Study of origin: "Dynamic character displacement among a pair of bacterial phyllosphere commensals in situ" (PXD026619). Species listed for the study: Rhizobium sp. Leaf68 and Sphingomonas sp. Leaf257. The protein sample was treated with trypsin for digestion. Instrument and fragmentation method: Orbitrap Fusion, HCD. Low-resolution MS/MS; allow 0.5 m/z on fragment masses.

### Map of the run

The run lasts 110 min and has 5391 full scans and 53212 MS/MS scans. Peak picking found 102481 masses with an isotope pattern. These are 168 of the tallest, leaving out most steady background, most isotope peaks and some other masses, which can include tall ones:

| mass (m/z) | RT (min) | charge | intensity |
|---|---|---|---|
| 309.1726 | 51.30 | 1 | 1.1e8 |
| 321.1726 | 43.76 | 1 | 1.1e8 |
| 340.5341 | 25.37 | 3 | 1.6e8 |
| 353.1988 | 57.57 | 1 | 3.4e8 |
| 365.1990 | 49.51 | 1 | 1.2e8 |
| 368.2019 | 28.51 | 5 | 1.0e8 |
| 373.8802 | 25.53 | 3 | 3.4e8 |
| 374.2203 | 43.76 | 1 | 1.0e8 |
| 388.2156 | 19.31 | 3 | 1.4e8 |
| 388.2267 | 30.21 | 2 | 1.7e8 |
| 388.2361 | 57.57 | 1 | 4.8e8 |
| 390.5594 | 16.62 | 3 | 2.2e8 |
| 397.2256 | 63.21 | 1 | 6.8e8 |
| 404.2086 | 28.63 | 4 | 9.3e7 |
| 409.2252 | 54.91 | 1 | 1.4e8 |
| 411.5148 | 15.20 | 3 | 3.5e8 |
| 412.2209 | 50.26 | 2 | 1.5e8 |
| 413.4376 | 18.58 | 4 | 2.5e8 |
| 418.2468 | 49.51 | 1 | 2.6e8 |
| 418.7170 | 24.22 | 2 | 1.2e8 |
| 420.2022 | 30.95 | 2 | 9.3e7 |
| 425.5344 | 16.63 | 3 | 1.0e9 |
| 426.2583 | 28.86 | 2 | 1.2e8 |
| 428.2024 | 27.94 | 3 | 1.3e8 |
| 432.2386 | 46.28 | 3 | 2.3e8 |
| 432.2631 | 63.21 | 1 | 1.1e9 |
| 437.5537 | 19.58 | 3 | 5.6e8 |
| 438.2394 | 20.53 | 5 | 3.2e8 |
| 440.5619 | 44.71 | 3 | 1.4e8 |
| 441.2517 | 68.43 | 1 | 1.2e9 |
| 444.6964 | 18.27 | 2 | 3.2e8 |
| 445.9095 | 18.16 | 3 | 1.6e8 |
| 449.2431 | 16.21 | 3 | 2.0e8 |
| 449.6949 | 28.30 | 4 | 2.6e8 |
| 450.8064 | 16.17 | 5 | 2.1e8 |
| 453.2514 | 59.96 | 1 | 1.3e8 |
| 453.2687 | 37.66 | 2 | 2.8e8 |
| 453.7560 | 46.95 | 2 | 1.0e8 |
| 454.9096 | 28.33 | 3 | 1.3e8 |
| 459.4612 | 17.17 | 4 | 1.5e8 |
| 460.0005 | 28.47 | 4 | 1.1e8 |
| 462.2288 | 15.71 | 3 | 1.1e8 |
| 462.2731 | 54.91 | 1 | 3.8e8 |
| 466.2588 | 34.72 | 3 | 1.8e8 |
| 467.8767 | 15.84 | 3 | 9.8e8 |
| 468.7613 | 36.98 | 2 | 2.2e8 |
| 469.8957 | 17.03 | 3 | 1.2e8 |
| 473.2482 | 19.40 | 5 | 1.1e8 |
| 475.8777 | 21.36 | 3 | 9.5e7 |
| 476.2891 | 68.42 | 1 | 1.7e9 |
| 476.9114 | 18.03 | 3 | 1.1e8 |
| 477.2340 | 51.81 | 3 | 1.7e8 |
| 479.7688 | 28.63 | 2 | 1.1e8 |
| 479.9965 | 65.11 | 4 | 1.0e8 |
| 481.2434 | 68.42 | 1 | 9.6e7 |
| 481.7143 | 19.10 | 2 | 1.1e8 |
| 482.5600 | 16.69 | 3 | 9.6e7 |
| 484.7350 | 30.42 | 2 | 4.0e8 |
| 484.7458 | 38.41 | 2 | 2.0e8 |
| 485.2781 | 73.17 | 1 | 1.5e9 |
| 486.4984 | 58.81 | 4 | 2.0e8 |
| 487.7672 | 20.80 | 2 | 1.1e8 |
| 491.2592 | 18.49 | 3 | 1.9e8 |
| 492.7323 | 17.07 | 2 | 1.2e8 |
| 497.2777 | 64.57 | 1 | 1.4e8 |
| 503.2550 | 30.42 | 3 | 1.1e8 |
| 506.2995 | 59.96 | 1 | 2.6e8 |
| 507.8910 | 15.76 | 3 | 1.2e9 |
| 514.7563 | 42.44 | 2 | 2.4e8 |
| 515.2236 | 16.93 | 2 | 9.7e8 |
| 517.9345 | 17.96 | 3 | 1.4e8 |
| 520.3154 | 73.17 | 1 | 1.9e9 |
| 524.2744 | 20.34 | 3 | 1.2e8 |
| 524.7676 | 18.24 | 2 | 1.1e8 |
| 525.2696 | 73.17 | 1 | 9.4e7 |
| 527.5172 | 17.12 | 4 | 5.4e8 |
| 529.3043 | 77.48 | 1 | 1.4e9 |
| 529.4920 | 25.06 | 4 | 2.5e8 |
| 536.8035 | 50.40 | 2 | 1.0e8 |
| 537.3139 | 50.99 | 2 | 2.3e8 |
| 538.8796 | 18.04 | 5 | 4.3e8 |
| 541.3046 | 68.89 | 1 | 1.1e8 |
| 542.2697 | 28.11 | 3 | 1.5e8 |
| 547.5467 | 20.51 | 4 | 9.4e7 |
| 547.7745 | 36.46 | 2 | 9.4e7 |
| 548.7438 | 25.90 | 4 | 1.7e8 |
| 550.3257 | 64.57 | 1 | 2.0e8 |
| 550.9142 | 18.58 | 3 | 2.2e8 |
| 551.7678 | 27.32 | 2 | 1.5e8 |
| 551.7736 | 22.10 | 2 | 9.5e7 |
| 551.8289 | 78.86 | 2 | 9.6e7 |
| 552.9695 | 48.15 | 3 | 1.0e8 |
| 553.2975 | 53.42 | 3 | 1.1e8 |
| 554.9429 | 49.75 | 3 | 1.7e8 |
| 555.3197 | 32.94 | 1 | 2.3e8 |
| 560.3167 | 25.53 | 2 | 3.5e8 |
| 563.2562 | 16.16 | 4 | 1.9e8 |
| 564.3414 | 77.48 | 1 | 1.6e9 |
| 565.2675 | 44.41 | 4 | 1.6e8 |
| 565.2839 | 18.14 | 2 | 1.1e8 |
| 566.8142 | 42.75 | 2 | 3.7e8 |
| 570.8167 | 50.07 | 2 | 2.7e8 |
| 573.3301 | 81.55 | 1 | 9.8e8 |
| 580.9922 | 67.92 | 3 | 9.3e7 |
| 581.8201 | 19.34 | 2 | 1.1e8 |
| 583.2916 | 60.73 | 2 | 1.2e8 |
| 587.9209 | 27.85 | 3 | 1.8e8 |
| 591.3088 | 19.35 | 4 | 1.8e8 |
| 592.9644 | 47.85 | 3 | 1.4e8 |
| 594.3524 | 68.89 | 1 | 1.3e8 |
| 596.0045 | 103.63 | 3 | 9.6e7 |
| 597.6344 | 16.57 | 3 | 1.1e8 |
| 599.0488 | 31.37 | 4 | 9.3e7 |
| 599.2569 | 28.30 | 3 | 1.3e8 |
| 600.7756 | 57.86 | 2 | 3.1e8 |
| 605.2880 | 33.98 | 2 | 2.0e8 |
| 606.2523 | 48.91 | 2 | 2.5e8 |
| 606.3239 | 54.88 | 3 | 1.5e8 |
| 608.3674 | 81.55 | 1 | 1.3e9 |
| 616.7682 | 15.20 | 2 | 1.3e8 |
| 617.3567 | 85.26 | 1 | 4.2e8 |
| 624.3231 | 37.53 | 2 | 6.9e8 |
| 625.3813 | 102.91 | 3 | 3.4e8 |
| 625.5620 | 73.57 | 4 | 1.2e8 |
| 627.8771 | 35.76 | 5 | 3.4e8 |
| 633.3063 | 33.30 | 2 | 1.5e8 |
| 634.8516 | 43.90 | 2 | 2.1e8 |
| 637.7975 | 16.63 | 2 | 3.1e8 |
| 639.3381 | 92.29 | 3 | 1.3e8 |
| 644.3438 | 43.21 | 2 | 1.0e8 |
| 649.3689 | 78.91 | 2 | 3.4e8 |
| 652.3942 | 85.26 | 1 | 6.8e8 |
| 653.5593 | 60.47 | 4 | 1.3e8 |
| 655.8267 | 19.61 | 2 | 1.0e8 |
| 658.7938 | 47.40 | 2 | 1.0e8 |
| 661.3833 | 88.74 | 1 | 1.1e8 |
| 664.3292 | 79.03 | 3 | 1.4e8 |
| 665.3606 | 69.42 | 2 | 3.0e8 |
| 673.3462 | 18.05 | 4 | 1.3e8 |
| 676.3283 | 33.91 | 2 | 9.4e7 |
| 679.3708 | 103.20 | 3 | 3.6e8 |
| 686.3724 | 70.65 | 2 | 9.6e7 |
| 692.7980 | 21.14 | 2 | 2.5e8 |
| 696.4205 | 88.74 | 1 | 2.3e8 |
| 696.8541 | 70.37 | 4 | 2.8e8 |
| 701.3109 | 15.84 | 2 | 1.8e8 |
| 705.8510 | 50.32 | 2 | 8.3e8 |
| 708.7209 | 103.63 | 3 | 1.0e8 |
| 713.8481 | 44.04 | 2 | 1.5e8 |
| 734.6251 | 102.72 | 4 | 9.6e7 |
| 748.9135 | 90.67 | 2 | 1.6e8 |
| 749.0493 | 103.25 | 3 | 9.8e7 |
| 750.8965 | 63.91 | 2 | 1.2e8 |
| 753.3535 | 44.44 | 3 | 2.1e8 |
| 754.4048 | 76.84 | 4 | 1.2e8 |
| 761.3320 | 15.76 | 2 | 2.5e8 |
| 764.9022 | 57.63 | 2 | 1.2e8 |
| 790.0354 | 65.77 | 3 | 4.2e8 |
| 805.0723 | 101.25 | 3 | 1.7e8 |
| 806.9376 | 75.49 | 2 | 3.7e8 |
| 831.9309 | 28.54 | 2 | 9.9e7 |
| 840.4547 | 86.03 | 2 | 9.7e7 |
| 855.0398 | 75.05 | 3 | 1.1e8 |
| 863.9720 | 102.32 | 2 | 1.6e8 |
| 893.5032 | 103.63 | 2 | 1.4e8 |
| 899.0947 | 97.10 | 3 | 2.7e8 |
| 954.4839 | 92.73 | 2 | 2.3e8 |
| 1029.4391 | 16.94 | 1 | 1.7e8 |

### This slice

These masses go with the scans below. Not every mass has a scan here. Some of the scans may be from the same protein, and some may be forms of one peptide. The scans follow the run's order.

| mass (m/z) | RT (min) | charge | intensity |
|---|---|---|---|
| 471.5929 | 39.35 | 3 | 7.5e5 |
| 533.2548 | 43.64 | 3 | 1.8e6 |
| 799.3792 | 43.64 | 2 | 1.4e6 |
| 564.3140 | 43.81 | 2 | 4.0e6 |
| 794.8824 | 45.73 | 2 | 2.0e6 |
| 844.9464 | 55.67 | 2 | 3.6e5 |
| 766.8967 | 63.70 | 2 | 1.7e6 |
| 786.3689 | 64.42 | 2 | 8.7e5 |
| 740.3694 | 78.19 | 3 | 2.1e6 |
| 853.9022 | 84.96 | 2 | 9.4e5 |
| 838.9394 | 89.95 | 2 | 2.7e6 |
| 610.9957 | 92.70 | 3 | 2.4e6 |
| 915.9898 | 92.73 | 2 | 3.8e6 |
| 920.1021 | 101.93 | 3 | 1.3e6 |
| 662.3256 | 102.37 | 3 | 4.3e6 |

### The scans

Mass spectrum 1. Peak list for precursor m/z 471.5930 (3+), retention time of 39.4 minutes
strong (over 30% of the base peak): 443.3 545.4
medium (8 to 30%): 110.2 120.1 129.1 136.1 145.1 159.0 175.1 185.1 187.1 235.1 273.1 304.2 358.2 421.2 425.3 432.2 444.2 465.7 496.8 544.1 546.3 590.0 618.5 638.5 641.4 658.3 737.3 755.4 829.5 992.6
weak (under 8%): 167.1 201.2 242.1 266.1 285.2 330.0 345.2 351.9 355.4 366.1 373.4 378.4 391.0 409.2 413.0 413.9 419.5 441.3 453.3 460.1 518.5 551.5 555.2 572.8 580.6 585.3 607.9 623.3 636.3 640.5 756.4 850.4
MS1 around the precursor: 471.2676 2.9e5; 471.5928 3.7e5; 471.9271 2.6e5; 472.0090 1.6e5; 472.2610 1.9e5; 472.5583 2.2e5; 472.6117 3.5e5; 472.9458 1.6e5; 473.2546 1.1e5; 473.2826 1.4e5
Annotated peaks: 175.1: y1; 304.2: y2; 432.2: y3; 545.4: y4; 273.1: y4^2; 658.3: y5; 829.5: y7; 992.6: y8; 496.8: y8^2; 590.0: y10^2; 638.5: y11^2; 235.1: b2; 421.2: b4; 755.4: b7; 640.5: y5-H2O; 623.3: b6-H2O; 850.4: b8-H2O; 641.4: b6 or y5-NH3; 465.7: parent-H2O^3; 136.1: Imm-Y; 756.4: b7 iso1
Proposed sequence: HPSVYGNLLKER
Certainty: 0.99

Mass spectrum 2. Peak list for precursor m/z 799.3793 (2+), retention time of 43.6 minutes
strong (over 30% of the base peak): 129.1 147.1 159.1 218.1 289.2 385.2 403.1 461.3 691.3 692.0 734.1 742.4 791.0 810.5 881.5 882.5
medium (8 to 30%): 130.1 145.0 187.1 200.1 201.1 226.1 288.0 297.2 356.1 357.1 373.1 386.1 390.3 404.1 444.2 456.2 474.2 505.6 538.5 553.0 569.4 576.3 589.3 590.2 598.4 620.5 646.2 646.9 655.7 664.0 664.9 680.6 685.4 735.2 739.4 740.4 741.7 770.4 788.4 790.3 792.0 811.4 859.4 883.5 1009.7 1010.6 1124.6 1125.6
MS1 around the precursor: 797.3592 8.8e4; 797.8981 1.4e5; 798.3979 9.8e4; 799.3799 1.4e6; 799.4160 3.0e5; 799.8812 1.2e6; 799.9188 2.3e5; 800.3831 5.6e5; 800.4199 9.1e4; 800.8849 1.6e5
Annotated peaks: 147.1: y1; 218.1: y2; 289.2: y3; 390.3: y4; 461.3: y5; 576.3: y6; 739.4: y7; 810.5: y8; 881.5: y9; 1009.7: y10; 1124.6: y11; 598.4: y12^2; 691.3: y13^2; 403.1: b3; 474.2: b4; 589.3: b5; 788.4: b7; 859.4: b8; 569.4: b10^2; 129.1: y1-H2O; 200.1: y2-H2O; 201.1: y2-NH3; 444.2: y5-NH3; 385.2: b3-H2O; 456.2: b4-H2O; 770.4: b7-H2O; 790.3: parent-H2O^2; 159.1: Imm-W; 386.1: b3-H2O iso1; 404.1: b3 iso1; 811.4: y8 iso1; 882.5: y9 iso1; 1010.6: y10 iso1
Proposed sequence: DTWADKAAYDATAAK
Certainty: 0.99

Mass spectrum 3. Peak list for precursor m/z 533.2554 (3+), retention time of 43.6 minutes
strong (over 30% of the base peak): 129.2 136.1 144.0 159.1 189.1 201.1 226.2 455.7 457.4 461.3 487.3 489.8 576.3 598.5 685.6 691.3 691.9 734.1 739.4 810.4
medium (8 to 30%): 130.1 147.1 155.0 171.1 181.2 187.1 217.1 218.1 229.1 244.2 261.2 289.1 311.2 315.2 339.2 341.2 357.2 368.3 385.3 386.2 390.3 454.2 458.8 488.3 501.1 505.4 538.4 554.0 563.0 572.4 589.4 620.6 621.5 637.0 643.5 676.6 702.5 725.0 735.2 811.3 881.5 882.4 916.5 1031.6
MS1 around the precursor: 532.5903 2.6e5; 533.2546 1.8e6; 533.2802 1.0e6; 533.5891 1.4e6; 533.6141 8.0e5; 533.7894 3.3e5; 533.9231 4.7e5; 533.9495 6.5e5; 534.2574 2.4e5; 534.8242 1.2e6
Same neutral mass as scan 2, in a different charge state and at about the same time. Shared peaks include scan 2's y3, y4, y5, y6, y7, y8, y9 and y12^2.
Annotated peaks: 147.1: y1; 289.1: y3; 390.3: y4; 461.3: y5; 576.3: y6; 739.4: y7; 810.4: y8; 881.5: y9; 505.4: y10^2; 563.0: y11^2; 598.5: y12^2; 217.1: b2; 129.2: y1-H2O; 201.1: y2-NH3; 189.1: a2; 589.4: b5 or y12-H2O^2; 691.3: y13^2 or b13^2; 136.1: Imm-Y; 159.1: Imm-W; 811.3: y8 iso1; 882.4: y9 iso1
Proposed sequence: DTWADKAAYDATAAK
Certainty: 0.99

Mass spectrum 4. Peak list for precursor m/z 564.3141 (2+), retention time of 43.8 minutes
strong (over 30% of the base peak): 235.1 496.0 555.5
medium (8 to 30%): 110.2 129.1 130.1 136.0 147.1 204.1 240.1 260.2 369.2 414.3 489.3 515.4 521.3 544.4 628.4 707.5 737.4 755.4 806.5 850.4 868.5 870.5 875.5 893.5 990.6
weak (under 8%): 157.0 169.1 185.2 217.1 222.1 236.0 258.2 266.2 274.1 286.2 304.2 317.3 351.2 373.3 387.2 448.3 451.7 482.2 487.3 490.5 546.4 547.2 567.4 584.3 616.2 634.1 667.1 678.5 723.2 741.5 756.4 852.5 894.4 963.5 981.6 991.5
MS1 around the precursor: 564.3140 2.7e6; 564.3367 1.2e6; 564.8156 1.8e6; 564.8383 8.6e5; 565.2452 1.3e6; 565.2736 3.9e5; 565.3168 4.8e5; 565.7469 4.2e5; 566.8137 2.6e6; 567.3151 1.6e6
Against scan 1, the neutral mass is about 285.14 Da lighter. Shared peaks include that scan's b2 and b7. Moved by the same mass: scan 1's y3 to 147.1 (y1 here), y4 to 260.2 (y2 here), y5 to 373.3 (y3 here), y7 to 544.4 (y5 here), y8 to 707.5 (y6 here).
Annotated peaks: 147.1: y1; 260.2: y2; 373.3: y3; 487.3: y4; 544.4: y5; 707.5: y6; 806.5: y7; 893.5: y8; 990.6: y9; 496.0: y9^2; 235.1: b2; 584.3: b5; 755.4: b7; 868.5: b8; 981.6: b9; 129.1: y1-H2O; 875.5: y8-H2O; 217.1: b2-H2O; 304.2: b3-H2O; 737.4: b7-H2O; 850.4: b8-H2O; 963.5: b9-H2O; 555.5: parent-H2O^2; 136.0: Imm-Y; 756.4: b7 iso1; 894.4: y8 iso1; 991.5: y9 iso1
Proposed sequence: HPSVYGNLLK
Certainty: 0.99

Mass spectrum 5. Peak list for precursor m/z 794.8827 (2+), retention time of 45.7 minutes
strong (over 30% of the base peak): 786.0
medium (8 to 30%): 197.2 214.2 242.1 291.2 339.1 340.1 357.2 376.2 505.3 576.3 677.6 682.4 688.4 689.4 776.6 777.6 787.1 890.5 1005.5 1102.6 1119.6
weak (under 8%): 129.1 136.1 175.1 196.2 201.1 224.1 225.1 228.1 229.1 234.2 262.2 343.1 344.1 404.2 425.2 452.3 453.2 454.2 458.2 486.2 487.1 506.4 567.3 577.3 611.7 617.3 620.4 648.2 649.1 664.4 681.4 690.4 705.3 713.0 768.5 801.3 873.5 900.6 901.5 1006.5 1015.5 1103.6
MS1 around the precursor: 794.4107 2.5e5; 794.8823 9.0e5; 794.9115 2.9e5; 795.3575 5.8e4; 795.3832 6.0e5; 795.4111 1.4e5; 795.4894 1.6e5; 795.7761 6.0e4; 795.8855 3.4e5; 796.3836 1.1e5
Annotated peaks: 175.1: y1; 262.2: y2; 376.2: y3; 505.3: y4; 576.3: y5; 689.4: y6; 776.6: y7; 890.5: y8; 1005.5: y9; 1119.6: y10; 242.1: b2; 357.2: b3; 900.6: b8; 873.5: y8-NH3; 224.1: b2-H2O; 225.1: b2-NH3; 339.1: b3-H2O; 452.3: b4-H2O; 453.2: b4-NH3; 567.3: b5-NH3; 681.4: b6-H2O; 682.4: b6-NH3; 214.2: a2; 786.0: parent-H2O^2; 506.4: y4 iso1; 577.3: y5 iso1; 690.4: y6 iso1; 901.5: b8 iso1; 1006.5: y9 iso1
Proposed sequence: QLDLNDNSLAENSR
Certainty: 0.99

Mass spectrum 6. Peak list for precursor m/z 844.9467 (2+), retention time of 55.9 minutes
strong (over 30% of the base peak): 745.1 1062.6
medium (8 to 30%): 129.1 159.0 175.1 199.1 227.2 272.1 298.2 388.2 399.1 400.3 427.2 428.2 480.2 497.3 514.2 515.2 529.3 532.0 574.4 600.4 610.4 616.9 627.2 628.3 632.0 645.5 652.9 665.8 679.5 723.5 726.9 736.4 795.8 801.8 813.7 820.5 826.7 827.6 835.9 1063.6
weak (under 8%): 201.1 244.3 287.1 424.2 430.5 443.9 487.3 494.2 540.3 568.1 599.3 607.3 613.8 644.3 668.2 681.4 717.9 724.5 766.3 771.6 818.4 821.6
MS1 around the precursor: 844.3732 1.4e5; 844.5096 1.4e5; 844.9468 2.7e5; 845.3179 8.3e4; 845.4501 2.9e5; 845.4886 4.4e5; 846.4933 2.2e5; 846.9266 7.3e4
Annotated peaks: 175.1: y1; 723.5: y6; 1062.6: y9; 532.0: y9^2; 632.0: y11^2; 745.1: y13^2; 201.1: b2; 298.2: b3; 427.2: b4; 627.2: b6; 487.3: y4-H2O; 818.4: y7-H2O; 480.2: b5-H2O; 399.1: a4; 599.3: a6; 835.9: parent-H2O^2; 1063.6: y9 iso1
Proposed sequence: LSPEAEPEIFATTKR
Certainty: 0.99

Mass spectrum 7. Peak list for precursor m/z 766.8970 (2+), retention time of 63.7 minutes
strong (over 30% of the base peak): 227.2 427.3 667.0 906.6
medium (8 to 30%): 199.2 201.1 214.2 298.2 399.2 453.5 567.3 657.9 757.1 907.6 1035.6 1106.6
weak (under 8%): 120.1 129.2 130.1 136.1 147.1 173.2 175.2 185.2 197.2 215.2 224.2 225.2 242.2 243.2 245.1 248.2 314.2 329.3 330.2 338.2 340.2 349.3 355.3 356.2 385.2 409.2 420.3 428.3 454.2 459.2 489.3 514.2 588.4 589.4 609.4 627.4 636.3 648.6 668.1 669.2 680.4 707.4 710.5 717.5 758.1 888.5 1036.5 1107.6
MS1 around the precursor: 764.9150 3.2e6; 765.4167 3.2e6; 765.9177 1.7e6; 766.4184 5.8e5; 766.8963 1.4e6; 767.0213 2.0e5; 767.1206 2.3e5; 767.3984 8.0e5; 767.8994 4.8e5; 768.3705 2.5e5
Compared with scan 6, this peptide measures about 156.10 Da lighter. The peaks in common include that scan's b2, b3, b4 and b6. Moved by the same mass, divided by the ion's charge: that scan's y6 to 567.3 (y5 here), y9 to 906.6 (y8 here), y13^2 to 667.0 (y12^2 here).
Annotated peaks: 147.1: y1; 248.2: y2; 349.3: y3; 420.3: y4; 567.3: y5; 680.4: y6; 906.6: y8; 1035.6: y9; 1106.6: y10; 667.0: y12^2; 710.5: y13^2; 201.1: b2; 298.2: b3; 427.3: b4; 627.4: b6; 129.2: y1-H2O; 888.5: y8-H2O; 657.9: y12-H2O^2; 409.2: b4-H2O; 173.2: a2; 399.2: a4; 120.1: Imm-F; 428.3: b4 iso1; 907.6: y8 iso1; 1036.5: y9 iso1; 1107.6: y10 iso1
Proposed sequence: LSPEAEPEIFATTK
Certainty: 0.99

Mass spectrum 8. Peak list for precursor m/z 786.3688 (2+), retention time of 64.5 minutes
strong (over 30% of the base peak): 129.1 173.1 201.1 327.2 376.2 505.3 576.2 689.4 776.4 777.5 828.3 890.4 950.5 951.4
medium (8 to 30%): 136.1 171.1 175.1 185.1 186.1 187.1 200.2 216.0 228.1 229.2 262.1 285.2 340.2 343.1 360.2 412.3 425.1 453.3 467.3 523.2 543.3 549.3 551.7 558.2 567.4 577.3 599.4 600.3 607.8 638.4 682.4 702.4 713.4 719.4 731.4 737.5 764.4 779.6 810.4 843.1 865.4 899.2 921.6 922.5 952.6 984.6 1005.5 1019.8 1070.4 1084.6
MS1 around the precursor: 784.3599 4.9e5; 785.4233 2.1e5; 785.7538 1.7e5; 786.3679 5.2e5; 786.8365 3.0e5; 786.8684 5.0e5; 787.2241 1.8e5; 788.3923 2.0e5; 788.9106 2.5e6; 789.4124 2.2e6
Relative to scan 5, this peptide measures about 17.03 Da lighter. Shared peaks include that scan's y2, y3, y4, y5, y6, y7, y8 and y9. Moved by the same mass: that scan's b3 to 340.2.
Annotated peaks: 175.1: y1; 262.1: y2; 376.2: y3; 505.3: y4; 576.2: y5; 689.4: y6; 776.4: y7; 890.4: y8; 1005.5: y9; 340.2: b3; 453.3: b4; 567.4: b5; 682.4: b6; 549.3: b5-H2O; 865.4: b8-H2O; 577.3: y5 iso1
Proposed sequence: (pyro)-QLDLNDNSLAENSR
Certainty: 0.99

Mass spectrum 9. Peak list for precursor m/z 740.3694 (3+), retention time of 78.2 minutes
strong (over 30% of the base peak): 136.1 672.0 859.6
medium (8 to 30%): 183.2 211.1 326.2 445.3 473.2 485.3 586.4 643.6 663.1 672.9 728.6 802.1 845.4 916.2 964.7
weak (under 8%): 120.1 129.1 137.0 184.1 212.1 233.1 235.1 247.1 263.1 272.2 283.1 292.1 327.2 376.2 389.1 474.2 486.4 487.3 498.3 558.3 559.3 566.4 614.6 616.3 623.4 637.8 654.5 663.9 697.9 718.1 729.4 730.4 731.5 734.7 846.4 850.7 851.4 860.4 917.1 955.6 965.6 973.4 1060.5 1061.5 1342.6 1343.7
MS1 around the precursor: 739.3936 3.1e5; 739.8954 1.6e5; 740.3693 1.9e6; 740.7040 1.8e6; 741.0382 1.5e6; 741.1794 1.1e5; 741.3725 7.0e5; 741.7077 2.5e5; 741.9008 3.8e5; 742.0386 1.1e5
Annotated peaks: 272.2: y2; 485.3: y5; 616.3: y6; 730.4: y7; 845.4: y8; 973.4: y9; 1060.5: y10; 566.4: y11^2; 623.4: y12^2; 1342.6: y13; 672.0: y13^2; 728.6: y14^2; 802.1: y15^2; 859.6: y16^2; 964.7: y18^2; 643.6: y18^3; 129.1: b2; 292.1: b3; 389.1: b4; 663.1: y13-H2O^2 or y13-NH3^2; 916.2: y17^2 or b18-H2O^2; 120.1: Imm-F; 136.1: Imm-Y; 486.4: y5 iso1; 731.5: y7 iso1; 846.4: y8 iso1; 1061.5: y10 iso1; 1343.7: y13 iso1
Proposed sequence: GAYPIDFIPNASKDNMGGVPR
Certainty: 0.99

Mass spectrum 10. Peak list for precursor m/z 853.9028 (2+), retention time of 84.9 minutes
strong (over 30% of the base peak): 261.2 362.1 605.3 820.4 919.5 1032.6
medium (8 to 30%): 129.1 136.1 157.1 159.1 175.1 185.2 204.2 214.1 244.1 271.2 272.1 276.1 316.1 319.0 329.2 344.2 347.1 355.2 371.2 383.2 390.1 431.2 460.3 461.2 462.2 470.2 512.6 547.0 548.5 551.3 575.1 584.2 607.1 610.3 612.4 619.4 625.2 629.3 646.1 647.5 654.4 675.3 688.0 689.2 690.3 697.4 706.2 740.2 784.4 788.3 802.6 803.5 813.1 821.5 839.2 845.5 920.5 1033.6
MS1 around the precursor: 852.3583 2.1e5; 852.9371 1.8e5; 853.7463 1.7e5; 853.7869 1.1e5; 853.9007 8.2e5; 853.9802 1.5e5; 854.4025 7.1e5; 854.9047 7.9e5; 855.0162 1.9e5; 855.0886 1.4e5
Annotated peaks: 204.2: y2; 261.2: y3; 362.1: y4; 605.3: y6; 706.2: y7; 820.4: y8; 919.5: y9; 460.3: y9^2; 1032.6: y10; 214.1: b3; 329.2: b4; 675.3: b6; 788.3: b7; 129.1: y1-H2O; 344.2: y4-H2O; 159.1: Imm-W; 821.5: y8 iso1; 920.5: y9 iso1; 1033.6: y10 iso1
Proposed sequence: GGVDC(cam)WLVNTGWTGGK
Certainty: 0.99

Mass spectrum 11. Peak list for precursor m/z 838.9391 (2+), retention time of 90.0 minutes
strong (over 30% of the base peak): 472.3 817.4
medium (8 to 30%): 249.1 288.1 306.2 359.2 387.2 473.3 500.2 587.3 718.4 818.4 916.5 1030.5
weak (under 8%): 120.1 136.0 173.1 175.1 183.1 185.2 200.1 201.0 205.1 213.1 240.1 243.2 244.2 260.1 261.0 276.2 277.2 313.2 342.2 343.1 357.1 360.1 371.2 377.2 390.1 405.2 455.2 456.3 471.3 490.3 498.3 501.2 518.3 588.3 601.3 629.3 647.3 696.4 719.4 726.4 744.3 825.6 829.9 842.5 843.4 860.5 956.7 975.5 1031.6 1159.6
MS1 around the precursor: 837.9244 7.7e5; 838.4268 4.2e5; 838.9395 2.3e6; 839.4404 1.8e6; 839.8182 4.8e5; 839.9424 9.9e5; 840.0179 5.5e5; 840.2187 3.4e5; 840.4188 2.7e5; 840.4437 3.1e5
Annotated peaks: 175.1: y1; 276.2: y2; 472.3: y4; 587.3: y5; 718.4: y6; 817.4: y7; 916.5: y8; 1030.5: y9; 1159.6: y10; 205.1: b2; 306.2: b3; 405.2: b4; 518.3: b5; 647.3: b6; 860.5: b8; 357.1: y3-H2O; 455.2: y4-NH3; 288.1: b3-H2O; 387.2: b4-H2O; 500.2: b5-H2O; 629.3: b6-H2O; 744.3: b7-NH3; 842.5: b8-H2O; 843.4: b8-NH3; 377.2: a4; 490.3: a5; 829.9: parent-H2O^2; 473.3: y4 iso1; 588.3: y5 iso1; 719.4: y6 iso1; 818.4: y7 iso1; 1031.6: y9 iso1
Proposed sequence: FGTVLENVVMDPVTR
Certainty: 0.99

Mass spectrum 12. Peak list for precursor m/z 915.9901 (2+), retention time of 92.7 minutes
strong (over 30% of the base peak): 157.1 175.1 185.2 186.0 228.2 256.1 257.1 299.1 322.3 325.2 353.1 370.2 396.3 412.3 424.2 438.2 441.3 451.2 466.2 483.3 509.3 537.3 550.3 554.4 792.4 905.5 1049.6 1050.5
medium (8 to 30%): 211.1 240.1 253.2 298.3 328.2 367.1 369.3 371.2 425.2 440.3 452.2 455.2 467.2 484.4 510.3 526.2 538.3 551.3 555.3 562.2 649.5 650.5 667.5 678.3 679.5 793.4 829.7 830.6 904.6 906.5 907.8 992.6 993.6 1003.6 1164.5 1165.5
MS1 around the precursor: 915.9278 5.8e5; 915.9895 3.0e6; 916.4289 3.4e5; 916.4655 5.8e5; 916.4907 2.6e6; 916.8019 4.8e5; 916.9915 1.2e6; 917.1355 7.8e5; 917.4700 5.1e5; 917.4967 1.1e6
Annotated peaks: 175.1: y1; 322.3: y2; 451.2: y3; 550.3: y4; 678.3: y5; 792.4: y6; 905.5: y7; 992.6: y8; 1049.6: y9; 1164.5: y10; 185.2: b2; 298.3: b3; 412.3: b4; 483.3: b5; 554.4: b6; 667.5: b7; 537.3: b6-NH3; 649.5: b7-H2O; 650.5: b7-NH3; 455.2: a5; 157.1: a2 or y1-H2O; 452.2: y3 iso1; 484.4: b5 iso1; 538.3: b6-NH3 iso1; 551.3: y4 iso1; 793.4: y6 iso1; 1050.5: y9 iso1; 1165.5: y10 iso1
Proposed sequence: ALLNAALDGSLNQVEFR
Certainty: 0.99

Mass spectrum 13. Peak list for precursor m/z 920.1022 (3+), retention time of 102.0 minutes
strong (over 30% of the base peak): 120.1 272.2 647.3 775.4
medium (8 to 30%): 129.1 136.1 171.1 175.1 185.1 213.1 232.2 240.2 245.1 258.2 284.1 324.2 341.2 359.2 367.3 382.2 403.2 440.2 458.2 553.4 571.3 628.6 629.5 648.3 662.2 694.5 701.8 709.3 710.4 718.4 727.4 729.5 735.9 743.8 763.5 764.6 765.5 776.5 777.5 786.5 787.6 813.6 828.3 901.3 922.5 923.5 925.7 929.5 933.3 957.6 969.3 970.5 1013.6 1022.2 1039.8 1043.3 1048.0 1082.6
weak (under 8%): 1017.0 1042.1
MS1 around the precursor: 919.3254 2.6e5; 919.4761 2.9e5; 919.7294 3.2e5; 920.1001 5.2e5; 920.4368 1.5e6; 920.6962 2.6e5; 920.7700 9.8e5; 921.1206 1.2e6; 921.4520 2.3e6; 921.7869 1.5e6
Annotated peaks: 175.1: y1; 272.2: y2; 403.2: y3; 647.3: y5; 324.2: y5^2; 718.4: y6; 775.4: y7; 922.5: y8; 1082.6: y9; 171.1: b2; 458.2: b5; 571.3: b6; 727.4: b8; 957.6: b10; 440.2: b5-H2O; 735.9: b15-H2O^2; 929.5: a10; 709.3: y12^2 or b8-H2O; 120.1: Imm-F; 648.3: y5 iso1; 776.5: y7 iso1; 923.5: y8 iso1
Proposed sequence: VAGTEIGVTEPDATFSTC(cam)FGAPFMPR
Certainty: 0.99

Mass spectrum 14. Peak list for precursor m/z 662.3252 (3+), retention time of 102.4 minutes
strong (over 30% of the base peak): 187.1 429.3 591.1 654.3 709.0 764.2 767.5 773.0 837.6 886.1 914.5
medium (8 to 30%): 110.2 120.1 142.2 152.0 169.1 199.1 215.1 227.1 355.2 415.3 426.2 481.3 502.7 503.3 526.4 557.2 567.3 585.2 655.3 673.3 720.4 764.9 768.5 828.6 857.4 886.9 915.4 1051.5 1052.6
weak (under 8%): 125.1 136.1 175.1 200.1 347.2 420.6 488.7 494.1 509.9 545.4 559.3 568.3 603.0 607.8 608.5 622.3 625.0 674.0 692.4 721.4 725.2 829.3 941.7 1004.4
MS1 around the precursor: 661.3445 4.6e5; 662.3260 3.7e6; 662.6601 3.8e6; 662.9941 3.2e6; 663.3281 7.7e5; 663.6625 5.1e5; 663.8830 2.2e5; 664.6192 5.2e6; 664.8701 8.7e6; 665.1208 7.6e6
Annotated peaks: 175.1: y1; 347.2: y3; 567.3: y5; 654.3: y6; 767.5: y7; 914.5: y8; 1051.5: y9; 526.4: y9^2; 607.8: y10^2; 673.3: y11^2; 709.0: y12^2; 773.0: y13^2; 837.6: y14^2; 886.1: y15^2; 591.1: y15^3; 215.1: b2; 828.6: y14-H2O^2; 622.3: b6-H2O; 187.1: a2; 110.2: Imm-H; 120.1: Imm-F; 136.1: Imm-Y; 568.3: y5 iso1; 655.3: y6 iso1; 768.5: y7 iso1; 915.4: y8 iso1; 1052.6: y9 iso1
Proposed sequence: LTPEQAMYHFLSGYTAR
Certainty: 0.99

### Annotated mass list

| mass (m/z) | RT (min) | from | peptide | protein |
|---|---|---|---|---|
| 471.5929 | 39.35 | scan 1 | HPSVYGNLLKER | pckA |
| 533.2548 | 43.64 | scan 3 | DTWADKAAYDATAAK | pckA |
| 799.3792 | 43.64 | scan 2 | DTWADKAAYDATAAK | pckA |
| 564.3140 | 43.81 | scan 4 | HPSVYGNLLK | pckA |
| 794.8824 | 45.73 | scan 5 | QLDLNDNSLAENSR | pckA |
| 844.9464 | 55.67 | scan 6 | LSPEAEPEIFATTKR | pckA |
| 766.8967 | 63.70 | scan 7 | LSPEAEPEIFATTK | pckA |
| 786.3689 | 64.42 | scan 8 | (pyro)-QLDLNDNSLAENSR | pckA |
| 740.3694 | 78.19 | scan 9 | GAYPIDFIPNASKDNMGGVPR | pckA |
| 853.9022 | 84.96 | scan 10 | GGVDC(cam)WLVNTGWTGGK | pckA |
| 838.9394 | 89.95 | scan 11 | FGTVLENVVMDPVTR | pckA |
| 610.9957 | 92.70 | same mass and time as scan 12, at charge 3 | ALLNAALDGSLNQVEFR | pckA |
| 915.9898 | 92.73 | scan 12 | ALLNAALDGSLNQVEFR | pckA |
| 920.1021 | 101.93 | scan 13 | VAGTEIGVTEPDATFSTC(cam)FGAPFMPR | pckA |
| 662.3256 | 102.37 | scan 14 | LTPEQAMYHFLSGYTAR | pckA |

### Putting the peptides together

- Scans 1, 2, 3, 4, 5, 6, 7, 8, 9, 10, 11, 12, 13 and 14: 12 peptides of Phosphoenolpyruvate carboxykinase (ATP) (pckA, A0ABU5LL47, Sphingomonas sanguinis). These scans cover residues 279-343, 362-416, 420-435, 449-465 and 490-504 of its 535 residues.